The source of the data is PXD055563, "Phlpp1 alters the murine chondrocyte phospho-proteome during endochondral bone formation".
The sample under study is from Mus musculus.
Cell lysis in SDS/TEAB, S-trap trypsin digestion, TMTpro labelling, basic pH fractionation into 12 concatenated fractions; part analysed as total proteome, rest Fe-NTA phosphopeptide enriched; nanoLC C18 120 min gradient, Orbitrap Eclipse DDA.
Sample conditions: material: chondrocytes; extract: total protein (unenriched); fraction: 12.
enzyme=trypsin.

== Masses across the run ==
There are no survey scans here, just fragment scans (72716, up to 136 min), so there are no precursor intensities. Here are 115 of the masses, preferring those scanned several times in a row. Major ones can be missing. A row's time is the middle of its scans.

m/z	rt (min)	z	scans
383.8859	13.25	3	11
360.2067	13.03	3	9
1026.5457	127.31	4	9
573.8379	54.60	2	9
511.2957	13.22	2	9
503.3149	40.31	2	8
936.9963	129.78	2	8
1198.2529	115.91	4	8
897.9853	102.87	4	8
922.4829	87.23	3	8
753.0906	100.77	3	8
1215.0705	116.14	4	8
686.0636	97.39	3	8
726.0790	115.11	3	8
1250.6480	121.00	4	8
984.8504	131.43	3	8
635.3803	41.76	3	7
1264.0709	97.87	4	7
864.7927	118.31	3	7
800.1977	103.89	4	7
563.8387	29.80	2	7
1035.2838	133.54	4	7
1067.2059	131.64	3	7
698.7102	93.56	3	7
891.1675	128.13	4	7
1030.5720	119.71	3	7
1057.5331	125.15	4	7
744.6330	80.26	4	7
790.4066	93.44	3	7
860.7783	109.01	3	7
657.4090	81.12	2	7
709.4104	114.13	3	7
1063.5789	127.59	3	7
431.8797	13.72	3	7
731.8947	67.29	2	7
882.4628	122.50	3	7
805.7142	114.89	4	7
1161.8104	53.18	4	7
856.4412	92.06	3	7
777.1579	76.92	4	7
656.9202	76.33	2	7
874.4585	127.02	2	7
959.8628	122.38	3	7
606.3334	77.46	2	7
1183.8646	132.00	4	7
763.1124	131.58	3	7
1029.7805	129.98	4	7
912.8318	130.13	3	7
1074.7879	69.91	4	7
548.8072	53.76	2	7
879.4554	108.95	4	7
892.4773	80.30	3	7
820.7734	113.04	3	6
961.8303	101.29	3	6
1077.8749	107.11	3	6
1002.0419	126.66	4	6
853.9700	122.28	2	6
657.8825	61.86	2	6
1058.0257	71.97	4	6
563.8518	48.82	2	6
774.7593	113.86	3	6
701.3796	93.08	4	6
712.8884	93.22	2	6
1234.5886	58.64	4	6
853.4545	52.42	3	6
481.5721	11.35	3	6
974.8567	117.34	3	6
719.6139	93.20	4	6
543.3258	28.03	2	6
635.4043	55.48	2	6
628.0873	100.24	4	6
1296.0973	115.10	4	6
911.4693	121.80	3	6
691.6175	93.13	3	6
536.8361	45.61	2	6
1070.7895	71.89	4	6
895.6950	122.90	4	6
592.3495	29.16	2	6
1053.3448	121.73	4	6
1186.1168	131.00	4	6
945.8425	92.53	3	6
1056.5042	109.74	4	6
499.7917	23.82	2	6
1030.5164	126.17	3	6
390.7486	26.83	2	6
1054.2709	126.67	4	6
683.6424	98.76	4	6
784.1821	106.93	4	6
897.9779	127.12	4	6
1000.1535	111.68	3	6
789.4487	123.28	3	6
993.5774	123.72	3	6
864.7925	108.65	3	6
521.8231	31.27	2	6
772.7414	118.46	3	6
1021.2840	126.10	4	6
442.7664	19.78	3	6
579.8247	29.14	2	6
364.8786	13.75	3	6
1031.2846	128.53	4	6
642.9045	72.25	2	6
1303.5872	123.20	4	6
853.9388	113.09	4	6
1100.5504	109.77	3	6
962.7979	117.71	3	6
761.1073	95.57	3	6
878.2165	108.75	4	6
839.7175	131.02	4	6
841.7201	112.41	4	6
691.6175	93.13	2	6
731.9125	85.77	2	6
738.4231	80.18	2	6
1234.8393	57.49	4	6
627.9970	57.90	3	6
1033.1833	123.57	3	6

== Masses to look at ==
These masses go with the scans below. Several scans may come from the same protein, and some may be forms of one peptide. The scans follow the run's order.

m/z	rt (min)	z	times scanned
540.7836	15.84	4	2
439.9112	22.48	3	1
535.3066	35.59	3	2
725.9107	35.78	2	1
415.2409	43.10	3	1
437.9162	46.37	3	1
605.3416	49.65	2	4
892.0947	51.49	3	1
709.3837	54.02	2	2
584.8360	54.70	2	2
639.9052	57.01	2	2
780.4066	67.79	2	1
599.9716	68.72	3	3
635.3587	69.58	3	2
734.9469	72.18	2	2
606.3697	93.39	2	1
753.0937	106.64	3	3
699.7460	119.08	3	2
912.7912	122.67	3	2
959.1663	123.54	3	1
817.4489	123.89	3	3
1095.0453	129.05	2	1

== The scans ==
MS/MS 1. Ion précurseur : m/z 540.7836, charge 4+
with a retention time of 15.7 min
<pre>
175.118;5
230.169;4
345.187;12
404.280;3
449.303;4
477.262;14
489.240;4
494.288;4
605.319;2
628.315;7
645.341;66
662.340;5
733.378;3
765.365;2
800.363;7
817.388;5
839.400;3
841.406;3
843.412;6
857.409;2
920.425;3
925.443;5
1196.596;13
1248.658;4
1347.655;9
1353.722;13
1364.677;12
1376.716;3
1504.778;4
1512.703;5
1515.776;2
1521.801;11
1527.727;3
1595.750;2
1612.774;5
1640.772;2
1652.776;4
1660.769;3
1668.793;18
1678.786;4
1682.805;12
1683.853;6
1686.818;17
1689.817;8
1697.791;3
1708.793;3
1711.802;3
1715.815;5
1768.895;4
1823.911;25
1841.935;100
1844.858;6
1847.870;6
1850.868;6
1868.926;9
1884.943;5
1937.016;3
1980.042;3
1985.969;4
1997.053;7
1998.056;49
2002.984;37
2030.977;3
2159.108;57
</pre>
Ranking:
* [+304.2071]-GDQGAK[+304.2071]GDSGRPGRR and a calcium ion in place of two protons (+37.947 Da), position not fixed by the fragments	about even, 40%
Annotation:
175.118  y1
477.262  b2
605.319  b3
662.340  b4
733.378  b5
1683.853  y13

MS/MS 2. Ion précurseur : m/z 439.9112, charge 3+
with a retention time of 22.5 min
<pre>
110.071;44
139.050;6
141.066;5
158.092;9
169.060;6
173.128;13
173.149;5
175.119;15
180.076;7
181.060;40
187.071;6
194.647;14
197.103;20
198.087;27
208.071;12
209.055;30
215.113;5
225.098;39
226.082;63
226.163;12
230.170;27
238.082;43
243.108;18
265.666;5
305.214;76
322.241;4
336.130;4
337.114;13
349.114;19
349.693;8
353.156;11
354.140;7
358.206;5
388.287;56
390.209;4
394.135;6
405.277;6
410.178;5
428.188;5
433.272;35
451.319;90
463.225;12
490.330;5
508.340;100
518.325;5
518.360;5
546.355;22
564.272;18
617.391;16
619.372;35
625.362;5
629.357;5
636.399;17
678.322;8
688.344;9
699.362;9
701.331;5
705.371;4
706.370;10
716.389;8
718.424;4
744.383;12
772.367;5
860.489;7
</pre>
Ranking:
* [+304.2071]-QLAHTGSSGR	almost certain, 99%
Annotation:
110.071  immonium H
158.092  y1-NH3
175.119  y1
215.113  y2-NH3
305.214  tag ion
405.277  a1
433.272  b1
463.225  y5
518.360  a2
546.355  b2
564.272  y6
617.391  b3
701.331  y7
772.367  y8

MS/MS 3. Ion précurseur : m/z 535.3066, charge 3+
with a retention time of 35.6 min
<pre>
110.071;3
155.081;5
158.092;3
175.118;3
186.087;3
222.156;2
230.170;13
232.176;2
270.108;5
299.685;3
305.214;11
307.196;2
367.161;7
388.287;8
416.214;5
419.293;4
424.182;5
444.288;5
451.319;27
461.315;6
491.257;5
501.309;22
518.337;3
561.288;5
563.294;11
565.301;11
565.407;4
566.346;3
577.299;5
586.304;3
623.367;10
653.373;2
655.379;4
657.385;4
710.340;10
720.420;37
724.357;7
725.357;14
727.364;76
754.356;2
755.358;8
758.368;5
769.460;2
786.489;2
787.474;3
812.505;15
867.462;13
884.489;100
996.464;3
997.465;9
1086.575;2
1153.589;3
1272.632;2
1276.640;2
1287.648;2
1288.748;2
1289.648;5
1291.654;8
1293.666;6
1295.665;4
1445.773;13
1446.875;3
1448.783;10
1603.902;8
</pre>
Ranking:
* [+304.2071]-RGPPGDPGDK[+304.2071]	almost certain, 99%
Annotation:
155.081  internal-GP
270.108  internal-PGD
299.685  b3-NH3++
305.214  tag ion
367.161  internal-PPGD
424.182  internal-PGDPG
451.319  y1
461.315  b1
501.309  b2-NH3
518.337  b2
563.294  y9-H2O++
566.346  y2
577.299  b9++
623.367  y3
720.420  y4
769.460  b5
867.462  b6-NH3
884.489  b6
1086.575  y8
1153.589  b9
1603.902  p

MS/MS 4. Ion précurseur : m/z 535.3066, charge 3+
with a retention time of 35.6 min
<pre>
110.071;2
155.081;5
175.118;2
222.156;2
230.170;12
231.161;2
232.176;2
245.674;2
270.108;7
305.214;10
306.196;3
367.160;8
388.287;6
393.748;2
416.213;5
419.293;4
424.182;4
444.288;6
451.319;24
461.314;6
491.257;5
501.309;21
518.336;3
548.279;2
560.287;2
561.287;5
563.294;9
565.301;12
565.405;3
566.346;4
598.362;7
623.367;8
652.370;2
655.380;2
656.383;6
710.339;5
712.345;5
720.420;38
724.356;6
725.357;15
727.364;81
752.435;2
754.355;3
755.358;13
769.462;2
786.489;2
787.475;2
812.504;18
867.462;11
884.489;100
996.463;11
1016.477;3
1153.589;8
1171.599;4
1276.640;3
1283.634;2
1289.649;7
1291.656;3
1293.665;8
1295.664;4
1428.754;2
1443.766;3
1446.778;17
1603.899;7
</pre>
Same precursor as scan 3 and at about the same time. The peaks in common include scan 3's b2, b5, b6, b9, y1, y2, y3 and y4.
Ranking:
* [+304.2071]-RGPPGDPGDK[+304.2071]	almost certain, 99%
Annotation:
155.081  internal-GP
231.161  b1++
270.108  internal-PGD
305.214  tag ion
367.160  internal-PPGD
424.182  internal-PGDPG
451.319  y1
461.314  b1
501.309  b2-NH3
518.336  b2
563.294  y9-H2O++
566.346  y2
598.362  b3-NH3
623.367  y3
720.420  y4
752.435  b5-NH3
769.462  b5
867.462  b6-NH3
884.489  b6
1153.589  b9
1603.899  p

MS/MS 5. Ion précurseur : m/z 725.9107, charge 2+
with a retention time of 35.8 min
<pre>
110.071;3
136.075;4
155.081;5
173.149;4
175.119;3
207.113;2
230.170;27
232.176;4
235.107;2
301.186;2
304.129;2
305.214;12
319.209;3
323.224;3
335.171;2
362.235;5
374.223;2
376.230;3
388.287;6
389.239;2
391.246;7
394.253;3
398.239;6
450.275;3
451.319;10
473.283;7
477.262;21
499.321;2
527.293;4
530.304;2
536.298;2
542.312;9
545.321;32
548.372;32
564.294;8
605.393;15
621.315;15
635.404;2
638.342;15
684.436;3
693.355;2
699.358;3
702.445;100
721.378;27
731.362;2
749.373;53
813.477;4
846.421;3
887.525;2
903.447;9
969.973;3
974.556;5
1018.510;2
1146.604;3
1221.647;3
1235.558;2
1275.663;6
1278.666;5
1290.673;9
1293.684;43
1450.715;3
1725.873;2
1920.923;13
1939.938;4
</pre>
Ranking:
* [+304.2071]-GDSGQPGPK[+304.2071]	almost certain, 99%
Annotation:
155.081  internal-PG
305.214  tag ion
362.235  b1
451.319  y1
477.262  b2
536.298  a3
548.372  y2
564.294  b3
605.393  y3
621.315  b4
684.436  y4-H2O
702.445  y4
721.378  a5
731.362  b5-H2O
749.373  b5
813.477  y5-NH3
846.421  b6
887.525  y6
903.447  b7
974.556  y7

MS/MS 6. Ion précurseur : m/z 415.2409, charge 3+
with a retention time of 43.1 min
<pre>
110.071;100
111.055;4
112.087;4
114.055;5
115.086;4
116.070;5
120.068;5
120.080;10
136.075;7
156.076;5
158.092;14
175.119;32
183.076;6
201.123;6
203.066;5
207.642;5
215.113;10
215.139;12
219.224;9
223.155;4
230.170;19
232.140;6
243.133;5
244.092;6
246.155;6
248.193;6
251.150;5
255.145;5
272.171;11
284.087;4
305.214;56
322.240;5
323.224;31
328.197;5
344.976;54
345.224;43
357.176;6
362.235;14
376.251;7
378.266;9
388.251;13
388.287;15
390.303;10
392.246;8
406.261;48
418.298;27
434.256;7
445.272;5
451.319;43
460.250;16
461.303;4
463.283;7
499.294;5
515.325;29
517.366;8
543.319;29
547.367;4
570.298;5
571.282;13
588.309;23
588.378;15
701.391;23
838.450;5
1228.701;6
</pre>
Ranking:
* [+304.2071]-THLQDLGR	almost certain, 99%
Annotation:
110.071  immonium H
112.087  immonium R-NH3
158.092  y1-NH3
175.119  y1
215.113  y2-NH3
223.155  internal-HL-CO
232.140  y2
244.092  internal-QD
251.150  internal-HL
305.214  tag ion
328.197  y3-NH3
345.224  y3
357.176  internal-LQD
378.266  a1
406.261  b1
460.250  y4
515.325  a2
543.319  b2
570.298  y5-H2O
571.282  y5-NH3
588.309  y5
701.391  y6
838.450  y7

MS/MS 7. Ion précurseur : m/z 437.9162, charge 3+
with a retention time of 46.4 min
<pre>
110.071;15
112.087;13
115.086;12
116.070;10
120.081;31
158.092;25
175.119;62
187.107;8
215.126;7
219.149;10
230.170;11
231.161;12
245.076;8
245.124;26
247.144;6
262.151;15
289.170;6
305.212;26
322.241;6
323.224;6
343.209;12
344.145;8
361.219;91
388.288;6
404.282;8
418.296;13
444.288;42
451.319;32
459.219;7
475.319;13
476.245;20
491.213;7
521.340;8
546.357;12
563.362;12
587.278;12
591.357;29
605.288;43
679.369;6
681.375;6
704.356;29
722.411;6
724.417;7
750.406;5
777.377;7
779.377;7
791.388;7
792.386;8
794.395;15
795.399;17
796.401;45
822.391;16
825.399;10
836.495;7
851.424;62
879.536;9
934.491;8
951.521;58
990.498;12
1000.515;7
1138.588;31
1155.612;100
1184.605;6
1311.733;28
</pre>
Ranking:
* [+304.2071]-RFVEDVSR	almost certain, 99%
Annotation:
112.087  immonium R-NH3
120.081  immonium F
158.092  y1-NH3
175.119  y1
187.107  internal-VS
219.149  internal-FV-CO
231.161  b1++
245.076  internal-ED
245.124  y2-NH3
247.144  internal-FV
262.151  y2
305.212  tag ion
343.209  y3-H2O
344.145  internal-VED
361.219  y3
459.219  y4-NH3
476.245  y4
491.213  internal-FVED
587.278  y5-H2O
591.357  b2-NH3
605.288  y5
704.356  y6
836.495  b4
851.424  y7
934.491  b5-NH3
951.521  b5
1311.733  p

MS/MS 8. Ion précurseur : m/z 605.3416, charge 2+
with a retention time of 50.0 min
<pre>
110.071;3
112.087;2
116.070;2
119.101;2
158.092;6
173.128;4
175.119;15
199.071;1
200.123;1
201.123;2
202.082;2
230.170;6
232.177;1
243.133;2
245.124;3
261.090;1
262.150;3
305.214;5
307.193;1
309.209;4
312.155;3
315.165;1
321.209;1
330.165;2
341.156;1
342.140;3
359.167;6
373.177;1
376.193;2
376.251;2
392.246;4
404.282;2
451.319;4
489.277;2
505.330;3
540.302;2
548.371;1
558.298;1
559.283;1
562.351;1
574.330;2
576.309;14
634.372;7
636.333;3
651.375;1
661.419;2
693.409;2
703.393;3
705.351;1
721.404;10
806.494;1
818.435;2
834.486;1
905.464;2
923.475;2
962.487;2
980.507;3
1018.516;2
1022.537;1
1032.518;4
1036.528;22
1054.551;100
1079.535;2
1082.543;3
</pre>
Ranking:
* [+304.2071]-SLESINSR	almost certain, 99%
Annotation:
112.087  immonium R-NH3
158.092  y1-NH3
175.119  y1
245.124  y2-NH3
262.150  y2
305.214  tag ion
312.155  internal-LES-H2O
315.165  internal-SIN
330.165  internal-LES
359.167  y3-NH3
376.193  y3
392.246  b1
489.277  y4
505.330  b2
558.298  y5-H2O
559.283  y5-NH3
576.309  y5
634.372  b3
693.409  a4
703.393  b4-H2O
705.351  y6
721.404  b4
806.494  a5
818.435  y7
834.486  b5

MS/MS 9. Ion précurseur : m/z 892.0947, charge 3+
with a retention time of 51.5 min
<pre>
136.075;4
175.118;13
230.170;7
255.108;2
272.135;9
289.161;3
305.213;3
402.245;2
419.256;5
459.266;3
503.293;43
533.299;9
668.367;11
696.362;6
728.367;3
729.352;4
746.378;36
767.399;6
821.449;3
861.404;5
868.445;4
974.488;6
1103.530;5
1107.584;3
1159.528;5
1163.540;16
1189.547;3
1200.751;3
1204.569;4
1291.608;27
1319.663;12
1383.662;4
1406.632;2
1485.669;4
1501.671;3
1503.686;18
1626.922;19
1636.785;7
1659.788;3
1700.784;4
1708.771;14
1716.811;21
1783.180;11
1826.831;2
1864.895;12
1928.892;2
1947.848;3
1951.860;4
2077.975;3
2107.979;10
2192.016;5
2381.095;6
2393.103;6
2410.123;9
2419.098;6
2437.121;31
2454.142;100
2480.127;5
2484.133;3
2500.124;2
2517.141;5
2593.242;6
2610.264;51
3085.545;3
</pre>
Ranking:
* [+304.2071]-NNYATM[+15.9949]RPDSTEIDQDTINR	almost certain, 99%
Annotation:
136.075  immonium Y
175.118  y1
272.135  y2-NH3
289.161  y2
305.213  tag ion
402.245  y3
419.256  b1
503.293  y4
533.299  b2
668.367  a3
696.362  b3
728.367  y6-H2O
729.352  y6-NH3
746.378  y6
767.399  b4
861.404  y7
868.445  b5
974.488  y8
1103.530  y9
1107.584  b7-CH4SO
1204.569  y10
1291.608  y11
1319.663  b9-CH4SO
1383.662  b9
1406.632  y12
1485.669  y13-H2O
1503.686  y13
1636.785  b12-CH4SO
1659.788  y14
1700.784  b12
1864.895  b14-CH4SO
1928.892  b14
2077.975  y18-CH4SO
2107.979  b16-CH4SO
2192.016  y19-CH4SO

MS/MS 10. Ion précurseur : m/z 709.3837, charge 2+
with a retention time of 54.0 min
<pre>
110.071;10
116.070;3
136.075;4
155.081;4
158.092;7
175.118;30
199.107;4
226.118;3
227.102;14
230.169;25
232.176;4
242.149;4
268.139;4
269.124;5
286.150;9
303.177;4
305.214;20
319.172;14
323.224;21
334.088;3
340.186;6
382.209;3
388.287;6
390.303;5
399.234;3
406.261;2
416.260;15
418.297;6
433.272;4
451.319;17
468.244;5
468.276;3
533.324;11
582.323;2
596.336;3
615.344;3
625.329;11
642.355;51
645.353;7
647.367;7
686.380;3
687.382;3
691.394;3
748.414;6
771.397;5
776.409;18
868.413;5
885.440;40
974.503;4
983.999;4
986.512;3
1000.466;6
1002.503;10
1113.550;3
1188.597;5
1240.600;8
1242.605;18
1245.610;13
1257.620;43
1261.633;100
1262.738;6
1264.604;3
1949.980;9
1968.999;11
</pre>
Ranking:
* [+304.2071]-LDNEPEIQR	almost certain, 99%
Annotation:
158.092  y1-NH3
175.118  y1
286.150  y2-NH3
303.177  y2
305.214  tag ion
340.186  internal-PEI
390.303  a1
399.234  y3-NH3
416.260  y3
418.297  b1
468.244  internal-PEIQ
533.324  b2
625.329  y5-NH3
642.355  y5
647.367  b3
748.414  a4
771.397  y6
776.409  b4
868.413  y7-NH3
885.440  y7
974.503  a6
1000.466  y8
1002.503  b6

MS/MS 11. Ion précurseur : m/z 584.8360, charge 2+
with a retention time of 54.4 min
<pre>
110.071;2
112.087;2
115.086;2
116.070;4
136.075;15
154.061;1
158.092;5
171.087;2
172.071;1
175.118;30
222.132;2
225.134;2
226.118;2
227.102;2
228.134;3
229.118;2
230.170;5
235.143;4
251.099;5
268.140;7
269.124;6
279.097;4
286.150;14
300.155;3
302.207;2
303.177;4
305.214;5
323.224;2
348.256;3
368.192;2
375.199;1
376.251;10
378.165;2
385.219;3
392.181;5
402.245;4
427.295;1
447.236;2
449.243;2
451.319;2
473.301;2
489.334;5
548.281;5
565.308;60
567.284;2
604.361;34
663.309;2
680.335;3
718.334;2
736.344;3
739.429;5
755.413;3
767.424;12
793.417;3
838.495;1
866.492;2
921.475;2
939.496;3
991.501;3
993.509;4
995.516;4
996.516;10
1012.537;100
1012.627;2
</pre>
Ranking:
* [+304.2071]-AIDYVQR	almost certain, 99%
Annotation:
112.087  immonium R-NH3
136.075  immonium Y
158.092  y1-NH3
175.118  y1
228.134  internal-VQ
229.118  internal-ID
279.097  internal-DY
286.150  y2-NH3
303.177  y2
305.214  tag ion
348.256  a1
376.251  b1
378.165  internal-DYV
385.219  y3-NH3
392.181  internal-IDY
402.245  y3
489.334  b2
548.281  y4-NH3
565.308  y4
604.361  b3
663.309  y5-NH3
680.335  y5
739.429  a4
767.424  b4
793.417  y6
838.495  a5
866.492  b5

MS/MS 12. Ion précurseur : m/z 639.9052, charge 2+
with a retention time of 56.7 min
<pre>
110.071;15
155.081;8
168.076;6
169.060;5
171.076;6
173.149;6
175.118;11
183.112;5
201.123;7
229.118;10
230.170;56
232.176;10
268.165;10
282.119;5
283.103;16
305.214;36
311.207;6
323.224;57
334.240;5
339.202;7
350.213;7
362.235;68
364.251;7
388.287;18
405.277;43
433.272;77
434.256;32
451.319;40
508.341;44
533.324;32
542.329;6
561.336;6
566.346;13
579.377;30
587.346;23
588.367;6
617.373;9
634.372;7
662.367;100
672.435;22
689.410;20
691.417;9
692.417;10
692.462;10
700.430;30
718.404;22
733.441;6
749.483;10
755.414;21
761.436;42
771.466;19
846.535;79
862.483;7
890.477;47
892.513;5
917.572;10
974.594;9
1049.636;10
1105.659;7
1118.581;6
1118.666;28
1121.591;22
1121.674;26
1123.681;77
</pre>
Ranking:
* [+304.2071]-GAPGLAGK[+304.2071]	almost certain, 99%
Annotation:
268.165  internal-PGL
305.214  tag ion
334.240  a1
339.202  internal-APGL
362.235  b1
405.277  a2
433.272  b2
451.319  y1
508.341  y2
579.377  y3
587.346  b4
672.435  a5
692.462  y4
700.430  b5
749.483  y5
771.466  b6
846.535  y6
917.572  y7

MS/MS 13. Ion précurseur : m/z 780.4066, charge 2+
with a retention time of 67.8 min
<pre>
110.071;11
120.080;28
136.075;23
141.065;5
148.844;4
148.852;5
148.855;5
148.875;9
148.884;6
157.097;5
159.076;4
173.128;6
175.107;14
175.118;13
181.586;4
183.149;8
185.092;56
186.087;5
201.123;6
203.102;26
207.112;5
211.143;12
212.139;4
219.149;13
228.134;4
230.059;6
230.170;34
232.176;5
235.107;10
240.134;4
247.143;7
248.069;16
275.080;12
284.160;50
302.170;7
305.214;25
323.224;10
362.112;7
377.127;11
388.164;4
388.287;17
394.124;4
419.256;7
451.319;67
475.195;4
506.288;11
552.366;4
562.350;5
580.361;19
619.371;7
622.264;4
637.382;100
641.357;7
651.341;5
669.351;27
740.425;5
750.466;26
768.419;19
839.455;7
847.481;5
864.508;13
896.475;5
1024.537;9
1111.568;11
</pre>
Ranking:
* TTVFSC[+57.0215]NLGEK[+304.2071]	almost certain, 99%
Annotation:
120.080  immonium F
173.128  internal-TV-CO
175.107  a2
185.092  b2-H2O
201.123  internal-TV
203.102  b2
207.112  internal-FS-CO
219.149  internal-VF-CO
228.134  internal-NL
230.059  internal-SC[+57.0215]-H2O
235.107  internal-FS
247.143  internal-VF
248.069  internal-SC[+57.0215]
275.080  internal-C[+57.0215]N
284.160  b3-H2O
302.170  b3
305.214  tag ion
362.112  internal-SC[+57.0215]N
388.164  internal-C[+57.0215]NL
451.319  y1
475.195  internal-SC[+57.0215]NL
562.350  y2-H2O
580.361  y2
619.371  y3-H2O
637.382  y3
750.466  y4
847.481  y5-NH3
864.508  y5
1024.537  y6
1111.568  y7

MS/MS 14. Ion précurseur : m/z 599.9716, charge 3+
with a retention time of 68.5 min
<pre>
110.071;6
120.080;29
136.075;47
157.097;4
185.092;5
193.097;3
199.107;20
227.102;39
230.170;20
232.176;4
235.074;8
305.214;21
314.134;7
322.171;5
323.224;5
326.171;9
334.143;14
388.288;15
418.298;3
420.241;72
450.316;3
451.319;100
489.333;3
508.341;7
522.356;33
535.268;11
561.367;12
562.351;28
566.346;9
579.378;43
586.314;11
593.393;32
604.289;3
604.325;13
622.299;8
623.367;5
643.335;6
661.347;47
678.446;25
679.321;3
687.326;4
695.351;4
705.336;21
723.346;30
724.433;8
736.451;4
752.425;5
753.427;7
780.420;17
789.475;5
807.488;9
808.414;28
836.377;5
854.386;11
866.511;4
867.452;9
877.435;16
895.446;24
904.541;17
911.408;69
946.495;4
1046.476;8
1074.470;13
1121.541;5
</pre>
Ranking:
* [+304.2071]-DN[+0.9840]STMGYMAAK[+304.2071]	almost certain, 99%
Annotation:
136.075  immonium Y
305.214  tag ion
420.241  b1
451.319  y1
522.356  y2
535.268  b2
593.393  y3
604.289  b3-H2O
622.299  b3
695.351  a4
705.336  b4-H2O
723.346  b4
724.433  y4
836.377  b5-H2O
854.386  b5
911.408  b6
1046.476  a7
1074.470  b7

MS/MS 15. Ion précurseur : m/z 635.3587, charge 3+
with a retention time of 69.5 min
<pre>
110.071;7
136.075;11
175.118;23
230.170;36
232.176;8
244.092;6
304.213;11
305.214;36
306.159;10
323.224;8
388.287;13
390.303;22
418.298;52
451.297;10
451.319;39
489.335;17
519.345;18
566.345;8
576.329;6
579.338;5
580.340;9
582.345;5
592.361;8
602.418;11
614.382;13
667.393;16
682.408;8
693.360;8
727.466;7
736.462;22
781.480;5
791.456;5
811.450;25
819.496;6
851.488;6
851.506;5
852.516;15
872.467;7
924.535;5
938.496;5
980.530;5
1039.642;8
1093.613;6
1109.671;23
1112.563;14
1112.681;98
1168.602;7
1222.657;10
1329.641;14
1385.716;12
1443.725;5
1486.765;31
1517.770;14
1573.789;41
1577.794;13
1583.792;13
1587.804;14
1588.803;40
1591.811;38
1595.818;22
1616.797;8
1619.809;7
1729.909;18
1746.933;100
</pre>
Ranking:
* [+304.2071]-LTYEIEDEK[+304.2071]R	almost certain, 99%
Annotation:
136.075  immonium Y
175.118  y1
304.213  y2++
305.214  tag ion
390.303  a1
418.298  b1
519.345  b2
682.408  b3
693.360  y8++
736.462  y3
811.450  b4
851.488  y4
924.535  b5
980.530  y5
1093.613  y6
1168.602  b7
1222.657  y7
1385.716  y8
1486.765  y9

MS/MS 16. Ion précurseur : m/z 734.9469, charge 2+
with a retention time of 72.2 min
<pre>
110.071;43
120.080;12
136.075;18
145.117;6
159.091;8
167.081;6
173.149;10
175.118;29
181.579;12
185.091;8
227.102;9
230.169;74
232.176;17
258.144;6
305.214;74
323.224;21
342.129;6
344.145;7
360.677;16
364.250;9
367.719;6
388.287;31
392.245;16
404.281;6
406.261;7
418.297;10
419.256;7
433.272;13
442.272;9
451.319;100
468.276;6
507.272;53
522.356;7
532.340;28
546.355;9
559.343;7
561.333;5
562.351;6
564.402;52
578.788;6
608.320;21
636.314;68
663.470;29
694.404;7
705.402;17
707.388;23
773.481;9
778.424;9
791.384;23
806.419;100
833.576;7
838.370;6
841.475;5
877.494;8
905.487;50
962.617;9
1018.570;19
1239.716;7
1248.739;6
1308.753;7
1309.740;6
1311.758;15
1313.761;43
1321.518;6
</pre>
Ranking:
* [+304.2071]-SDEVAVLK[+304.2071]	almost certain, 98%
Annotation:
305.214  tag ion
344.145  internal-DEV
364.250  a1
392.245  b1
451.319  y1
507.272  b2
564.402  y2
608.320  a3
636.314  b3
663.470  y3
778.424  a5
806.419  b5
833.576  y5
877.494  a6
905.487  b6
962.617  y6
1018.570  b7

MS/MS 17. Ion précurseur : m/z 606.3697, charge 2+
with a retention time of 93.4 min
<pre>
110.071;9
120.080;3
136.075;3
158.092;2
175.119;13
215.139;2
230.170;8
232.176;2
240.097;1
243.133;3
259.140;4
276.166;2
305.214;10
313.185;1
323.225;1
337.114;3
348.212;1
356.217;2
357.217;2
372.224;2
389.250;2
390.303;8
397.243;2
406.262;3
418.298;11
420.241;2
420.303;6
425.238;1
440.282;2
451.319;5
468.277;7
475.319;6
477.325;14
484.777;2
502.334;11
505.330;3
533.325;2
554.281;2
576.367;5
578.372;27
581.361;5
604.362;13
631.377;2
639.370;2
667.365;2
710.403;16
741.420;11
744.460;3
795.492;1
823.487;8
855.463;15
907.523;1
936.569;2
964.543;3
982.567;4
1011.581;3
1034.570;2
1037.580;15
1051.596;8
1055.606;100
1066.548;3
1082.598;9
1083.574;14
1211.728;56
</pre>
Ranking:
* [+304.2071]-YIELLTR	almost certain, 99%
Annotation:
136.075  immonium Y
158.092  y1-NH3
175.119  y1
259.140  y2-NH3
276.166  y2
305.214  tag ion
372.224  y3-NH3
389.250  y3
440.282  a1
468.277  b1
502.334  y4
581.361  b2
631.377  y5
710.403  b3
744.460  y6
795.492  a4
823.487  b4
936.569  b5
1211.728  p

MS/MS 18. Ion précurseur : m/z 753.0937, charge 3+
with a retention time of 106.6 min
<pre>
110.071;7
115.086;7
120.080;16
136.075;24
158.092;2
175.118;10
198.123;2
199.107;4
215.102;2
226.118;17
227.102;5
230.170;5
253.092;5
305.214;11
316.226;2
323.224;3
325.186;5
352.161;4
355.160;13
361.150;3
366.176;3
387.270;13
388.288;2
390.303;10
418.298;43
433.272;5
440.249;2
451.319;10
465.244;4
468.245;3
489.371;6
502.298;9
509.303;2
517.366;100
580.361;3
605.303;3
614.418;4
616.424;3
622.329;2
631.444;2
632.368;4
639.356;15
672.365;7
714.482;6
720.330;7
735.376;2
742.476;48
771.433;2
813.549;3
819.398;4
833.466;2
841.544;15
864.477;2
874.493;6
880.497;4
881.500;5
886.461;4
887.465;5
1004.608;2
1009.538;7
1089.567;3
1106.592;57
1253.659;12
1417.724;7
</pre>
Ranking:
* [+304.2071]-LVPQVYFPEQIHDVIR	almost certain, 99%
Annotation:
110.071  immonium H
120.080  immonium F
136.075  immonium Y
158.092  y1-NH3
175.118  y1
198.123  internal-PQ-CO
199.107  internal-PE-CO
215.102  internal-DV
226.118  internal-PQ
227.102  internal-PE
253.092  internal-HD
305.214  tag ion
325.186  internal-VPQ
352.161  internal-HDV
355.160  internal-PEQ
366.176  internal-IHD
387.270  y3
390.303  a1
418.298  b1
465.244  internal-IHDV
468.245  internal-PEQI
489.371  a2
502.298  y4
517.366  b2
605.303  internal-PEQIH
614.418  b3
622.329  y5-NH3
639.356  y5
714.482  a4
720.330  internal-PEQIHD
742.476  b4
813.549  a5
841.544  b5
880.497  y7
1004.608  b6
1009.538  y8
1089.567  y9-NH3
1106.592  y9
1253.659  y10

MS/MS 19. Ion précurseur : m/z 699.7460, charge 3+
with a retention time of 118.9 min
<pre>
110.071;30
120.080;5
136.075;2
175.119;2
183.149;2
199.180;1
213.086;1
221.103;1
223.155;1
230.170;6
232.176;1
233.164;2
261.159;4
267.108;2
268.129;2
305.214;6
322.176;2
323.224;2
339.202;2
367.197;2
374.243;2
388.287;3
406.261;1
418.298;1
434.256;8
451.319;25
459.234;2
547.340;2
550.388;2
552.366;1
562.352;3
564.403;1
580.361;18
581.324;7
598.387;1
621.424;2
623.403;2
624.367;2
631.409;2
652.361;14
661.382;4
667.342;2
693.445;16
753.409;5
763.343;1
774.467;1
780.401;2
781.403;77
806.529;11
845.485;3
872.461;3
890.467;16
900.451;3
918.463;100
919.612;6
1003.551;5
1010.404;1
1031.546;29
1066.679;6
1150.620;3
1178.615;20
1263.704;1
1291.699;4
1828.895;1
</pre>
Ranking:
* [+304.2071]-EFAEHIFLLIEK[+304.2071]	almost certain, 99%
Annotation:
110.071  immonium H
120.080  immonium F
233.164  internal-IF-CO
261.159  internal-IF
267.108  internal-EH
305.214  tag ion
374.243  internal-IFL
406.261  a1
434.256  b1
451.319  y1
562.352  y2-H2O
580.361  y2
581.324  b2
624.367  a3
652.361  b3
693.445  y3
753.409  a4
781.403  b4
806.529  y4
890.467  a5
900.451  b5-H2O
918.463  b5
919.612  y5
1003.551  a6
1031.546  b6
1066.679  y6
1150.620  a7
1178.615  b7
1263.704  a8
1291.699  b8

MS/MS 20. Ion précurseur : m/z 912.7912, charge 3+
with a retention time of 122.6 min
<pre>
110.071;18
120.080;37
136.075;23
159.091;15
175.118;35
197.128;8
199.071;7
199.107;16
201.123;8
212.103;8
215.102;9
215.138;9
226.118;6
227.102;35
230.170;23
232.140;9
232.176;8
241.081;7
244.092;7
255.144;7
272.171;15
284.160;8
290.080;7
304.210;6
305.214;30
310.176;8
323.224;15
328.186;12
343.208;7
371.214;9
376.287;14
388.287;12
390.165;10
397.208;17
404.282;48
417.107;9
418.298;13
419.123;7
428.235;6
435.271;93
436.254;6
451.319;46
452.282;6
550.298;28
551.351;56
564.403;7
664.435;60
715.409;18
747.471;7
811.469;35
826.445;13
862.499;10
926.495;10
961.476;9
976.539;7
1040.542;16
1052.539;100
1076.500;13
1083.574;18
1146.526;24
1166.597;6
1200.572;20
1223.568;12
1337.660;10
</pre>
Ranking:
* [+304.2071]-VFIM[+15.9949]DNC[+57.0215]EELIPEYLN[+0.9840]FIR	almost certain, 98%
Annotation:
120.080  immonium F
136.075  immonium Y
175.118  y1
199.107  internal-PE-CO
227.102  internal-PE
290.080  internal-C[+57.0215]E
305.214  tag ion
376.287  a1
390.165  internal-PEY
404.282  b1
419.123  internal-C[+57.0215]EE
435.271  y3
550.298  y4
551.351  b2
664.435  b3
747.471  b4-CH4SO
811.469  b4
826.445  y6
862.499  b5-CH4SO
926.495  b5
976.539  b6-CH4SO
1040.542  b6
1052.539  y8
1200.572  b7

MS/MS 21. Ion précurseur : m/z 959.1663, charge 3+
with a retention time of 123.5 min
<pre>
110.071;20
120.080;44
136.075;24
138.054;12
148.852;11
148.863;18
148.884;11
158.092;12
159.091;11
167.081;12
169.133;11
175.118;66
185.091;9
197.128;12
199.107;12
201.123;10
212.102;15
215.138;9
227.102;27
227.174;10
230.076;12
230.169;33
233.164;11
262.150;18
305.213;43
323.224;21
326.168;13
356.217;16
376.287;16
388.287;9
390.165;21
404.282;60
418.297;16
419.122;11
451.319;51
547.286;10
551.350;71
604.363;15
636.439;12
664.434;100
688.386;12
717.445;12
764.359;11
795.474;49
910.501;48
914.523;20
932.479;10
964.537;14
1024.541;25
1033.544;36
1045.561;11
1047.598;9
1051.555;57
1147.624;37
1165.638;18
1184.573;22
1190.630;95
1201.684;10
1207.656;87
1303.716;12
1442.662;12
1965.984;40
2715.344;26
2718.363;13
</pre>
Against scan 20, this peptide measures about 139.13 Da heavier. The peaks in common include that scan's b1, b2 and b3.
Ranking:
* [+304.2071]-VFIMDNC[+57.0215]EELIPEYLNFIRGV	highly likely, 90%
Annotation:
120.080  immonium F
136.075  immonium Y
199.107  internal-PE-CO
227.102  internal-PE
227.174  internal-LI
230.076  internal-DN
305.213  tag ion
356.217  internal-ELI
376.287  a1
390.165  internal-PEY
404.282  b1
419.122  internal-C[+57.0215]EE
547.286  y9-NH3++
551.350  b2
636.439  a3
664.434  b3
764.359  internal-PEYLNF
795.474  b4
910.501  b5
1024.541  b6
1184.573  b7
1207.656  y10
1442.662  b9
1965.984  y16

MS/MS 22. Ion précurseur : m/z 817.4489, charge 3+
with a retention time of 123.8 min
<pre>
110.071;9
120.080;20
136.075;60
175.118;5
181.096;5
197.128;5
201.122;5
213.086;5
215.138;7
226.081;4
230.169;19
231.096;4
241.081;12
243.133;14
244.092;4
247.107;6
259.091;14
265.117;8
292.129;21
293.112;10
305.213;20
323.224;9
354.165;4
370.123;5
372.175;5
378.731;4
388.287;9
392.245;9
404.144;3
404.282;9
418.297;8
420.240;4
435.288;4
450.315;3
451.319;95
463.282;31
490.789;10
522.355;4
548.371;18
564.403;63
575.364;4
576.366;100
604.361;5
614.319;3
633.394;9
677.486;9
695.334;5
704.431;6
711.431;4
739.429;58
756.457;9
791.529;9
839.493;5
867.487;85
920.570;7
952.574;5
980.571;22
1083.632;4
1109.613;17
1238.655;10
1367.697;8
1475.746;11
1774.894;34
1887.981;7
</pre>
Ranking:
* [+304.2071]-SAIYQLEEEYENLLK[+304.2071]	almost certain, 99%
Annotation:
136.075  immonium Y
215.138  internal-LE-CO
226.081  internal-EN-H2O
231.096  internal-EE-CO
241.081  internal-EE-H2O
243.133  internal-LE
244.092  internal-EN
259.091  internal-EE
265.117  internal-EY-CO
292.129  internal-YQ
293.112  internal-EY
305.213  tag ion
354.165  internal-LEE-H2O
372.175  internal-LEE
392.245  b1
435.288  a2
451.319  y1
463.282  b2
548.371  a3
564.403  y2
576.366  b3
677.486  y3
711.431  a4
739.429  b4
791.529  y4
839.493  a5
867.487  b5
920.570  y5
952.574  a6
980.571  b6
1083.632  y6
1109.613  b7
1238.655  b8
1367.697  b9

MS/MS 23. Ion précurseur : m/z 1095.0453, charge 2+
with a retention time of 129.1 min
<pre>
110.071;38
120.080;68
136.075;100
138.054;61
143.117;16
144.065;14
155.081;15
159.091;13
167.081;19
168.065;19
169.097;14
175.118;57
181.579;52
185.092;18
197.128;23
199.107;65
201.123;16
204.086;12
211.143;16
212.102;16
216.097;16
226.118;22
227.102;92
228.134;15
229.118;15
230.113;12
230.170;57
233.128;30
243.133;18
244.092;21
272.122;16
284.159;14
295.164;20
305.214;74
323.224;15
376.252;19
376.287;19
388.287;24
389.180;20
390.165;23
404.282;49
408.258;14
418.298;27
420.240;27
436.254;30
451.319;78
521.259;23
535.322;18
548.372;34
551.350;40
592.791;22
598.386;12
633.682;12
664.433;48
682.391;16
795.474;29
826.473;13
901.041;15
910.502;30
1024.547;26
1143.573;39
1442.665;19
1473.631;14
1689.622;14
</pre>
Compared with scan 21, this peptide measures about 686.40 Da lighter. The peaks in common include that scan's b1, b2, b3, b4, b5, b6 and b9. Shifted by that mass: that scan's y10 to 521.259 (y4 here).
Ranking:
* [+304.2071]-VFIMDNC[+57.0215]EELIPEYL	almost certain, 99%
Annotation:
120.080  immonium F
136.075  immonium Y
295.164  y2
305.214  tag ion
376.287  a1
390.165  internal-PEY
404.282  b1
521.259  y4
551.350  b2
664.433  b3
795.474  b4
910.502  b5
1024.547  b6
1442.665  b9

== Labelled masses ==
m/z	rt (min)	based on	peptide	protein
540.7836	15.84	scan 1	[+304.2071]-GDQGAK[+304.2071]GDSGRPGRR with a calcium ion in place of two protons (+37.947 Da) (unlocalised) (only a guess)	Col6a2, if the peptide is right
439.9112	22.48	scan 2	[+304.2071]-QLAHTGSSGR	Sh3bp1
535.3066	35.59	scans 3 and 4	[+304.2071]-RGPPGDPGDK[+304.2071]	Col6a2
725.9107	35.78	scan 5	[+304.2071]-GDSGQPGPK[+304.2071]	Col6a2
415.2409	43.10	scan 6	[+304.2071]-THLQDLGR	Sh3bp1
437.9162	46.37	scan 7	[+304.2071]-RFVEDVSR	Col6a2
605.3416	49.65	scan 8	[+304.2071]-SLESINSR	Rpl30
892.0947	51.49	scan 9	[+304.2071]-NNYATM[+15.9949]RPDSTEIDQDTINR	Col6a2
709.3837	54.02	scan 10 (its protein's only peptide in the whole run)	[+304.2071]-LDNEPEIQR	Acox2 (rests on one peptide)
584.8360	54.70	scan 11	[+304.2071]-AIDYVQR	Tspan3
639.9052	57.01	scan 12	[+304.2071]-GAPGLAGK[+304.2071]	Col6a2
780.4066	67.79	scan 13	TTVFSC[+57.0215]NLGEK[+304.2071]	Fabp5
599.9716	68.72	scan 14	[+304.2071]-DN[+0.9840]STMGYMAAK[+304.2071]	Hsp90aa1
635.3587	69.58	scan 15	[+304.2071]-LTYEIEDEK[+304.2071]R	Dsp
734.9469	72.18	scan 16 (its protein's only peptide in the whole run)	[+304.2071]-SDEVAVLK[+304.2071]	Ccnh (rests on one peptide)
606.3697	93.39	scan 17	[+304.2071]-YIELLTR	Dsp
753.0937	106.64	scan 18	[+304.2071]-LVPQVYFPEQIHDVIR	Nceh1
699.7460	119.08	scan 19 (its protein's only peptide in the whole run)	[+304.2071]-EFAEHIFLLIEK[+304.2071]	Cmas (rests on one peptide)
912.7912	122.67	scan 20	[+304.2071]-VFIM[+15.9949]DNC[+57.0215]EELIPEYLN[+0.9840]FIR	Hsp90aa1
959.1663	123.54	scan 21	[+304.2071]-VFIMDNC[+57.0215]EELIPEYLNFIRGV	Hsp90aa1
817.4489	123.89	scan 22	[+304.2071]-SAIYQLEEEYENLLK[+304.2071]	Dsp
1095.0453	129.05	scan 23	[+304.2071]-VFIMDNC[+57.0215]EELIPEYL	Hsp90aa1

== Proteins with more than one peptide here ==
- Scans 2 and 6: 2 peptides of SH3 domain-binding protein 1 (Sh3bp1, P55194). These scans cover residues 11-20 and 280-287 of its 680 residues.
- Scans 3, 4, 5, 7, 9 and 12: 5 peptides of Collagen alpha-2(VI) chain (Col6a2, Q02788). These scans cover residues 229-248, 334-341, 396-405, 514-522 and 869-876 of its 1034 residues. Scan 1 may belong here too.
- Scans 14, 20, 21 and 23: 4 peptides of Heat shock protein HSP 90-alpha (Hsp90aa1, P07901). These scans cover residues 369-389 and 622-632 of its 733 residues.
- Scans 15, 17 and 22: 3 peptides of Desmoplakin (Dsp, E9Q557). These scans cover residues 258-272, 1015-1021 and 1126-1135 of its 2883 residues.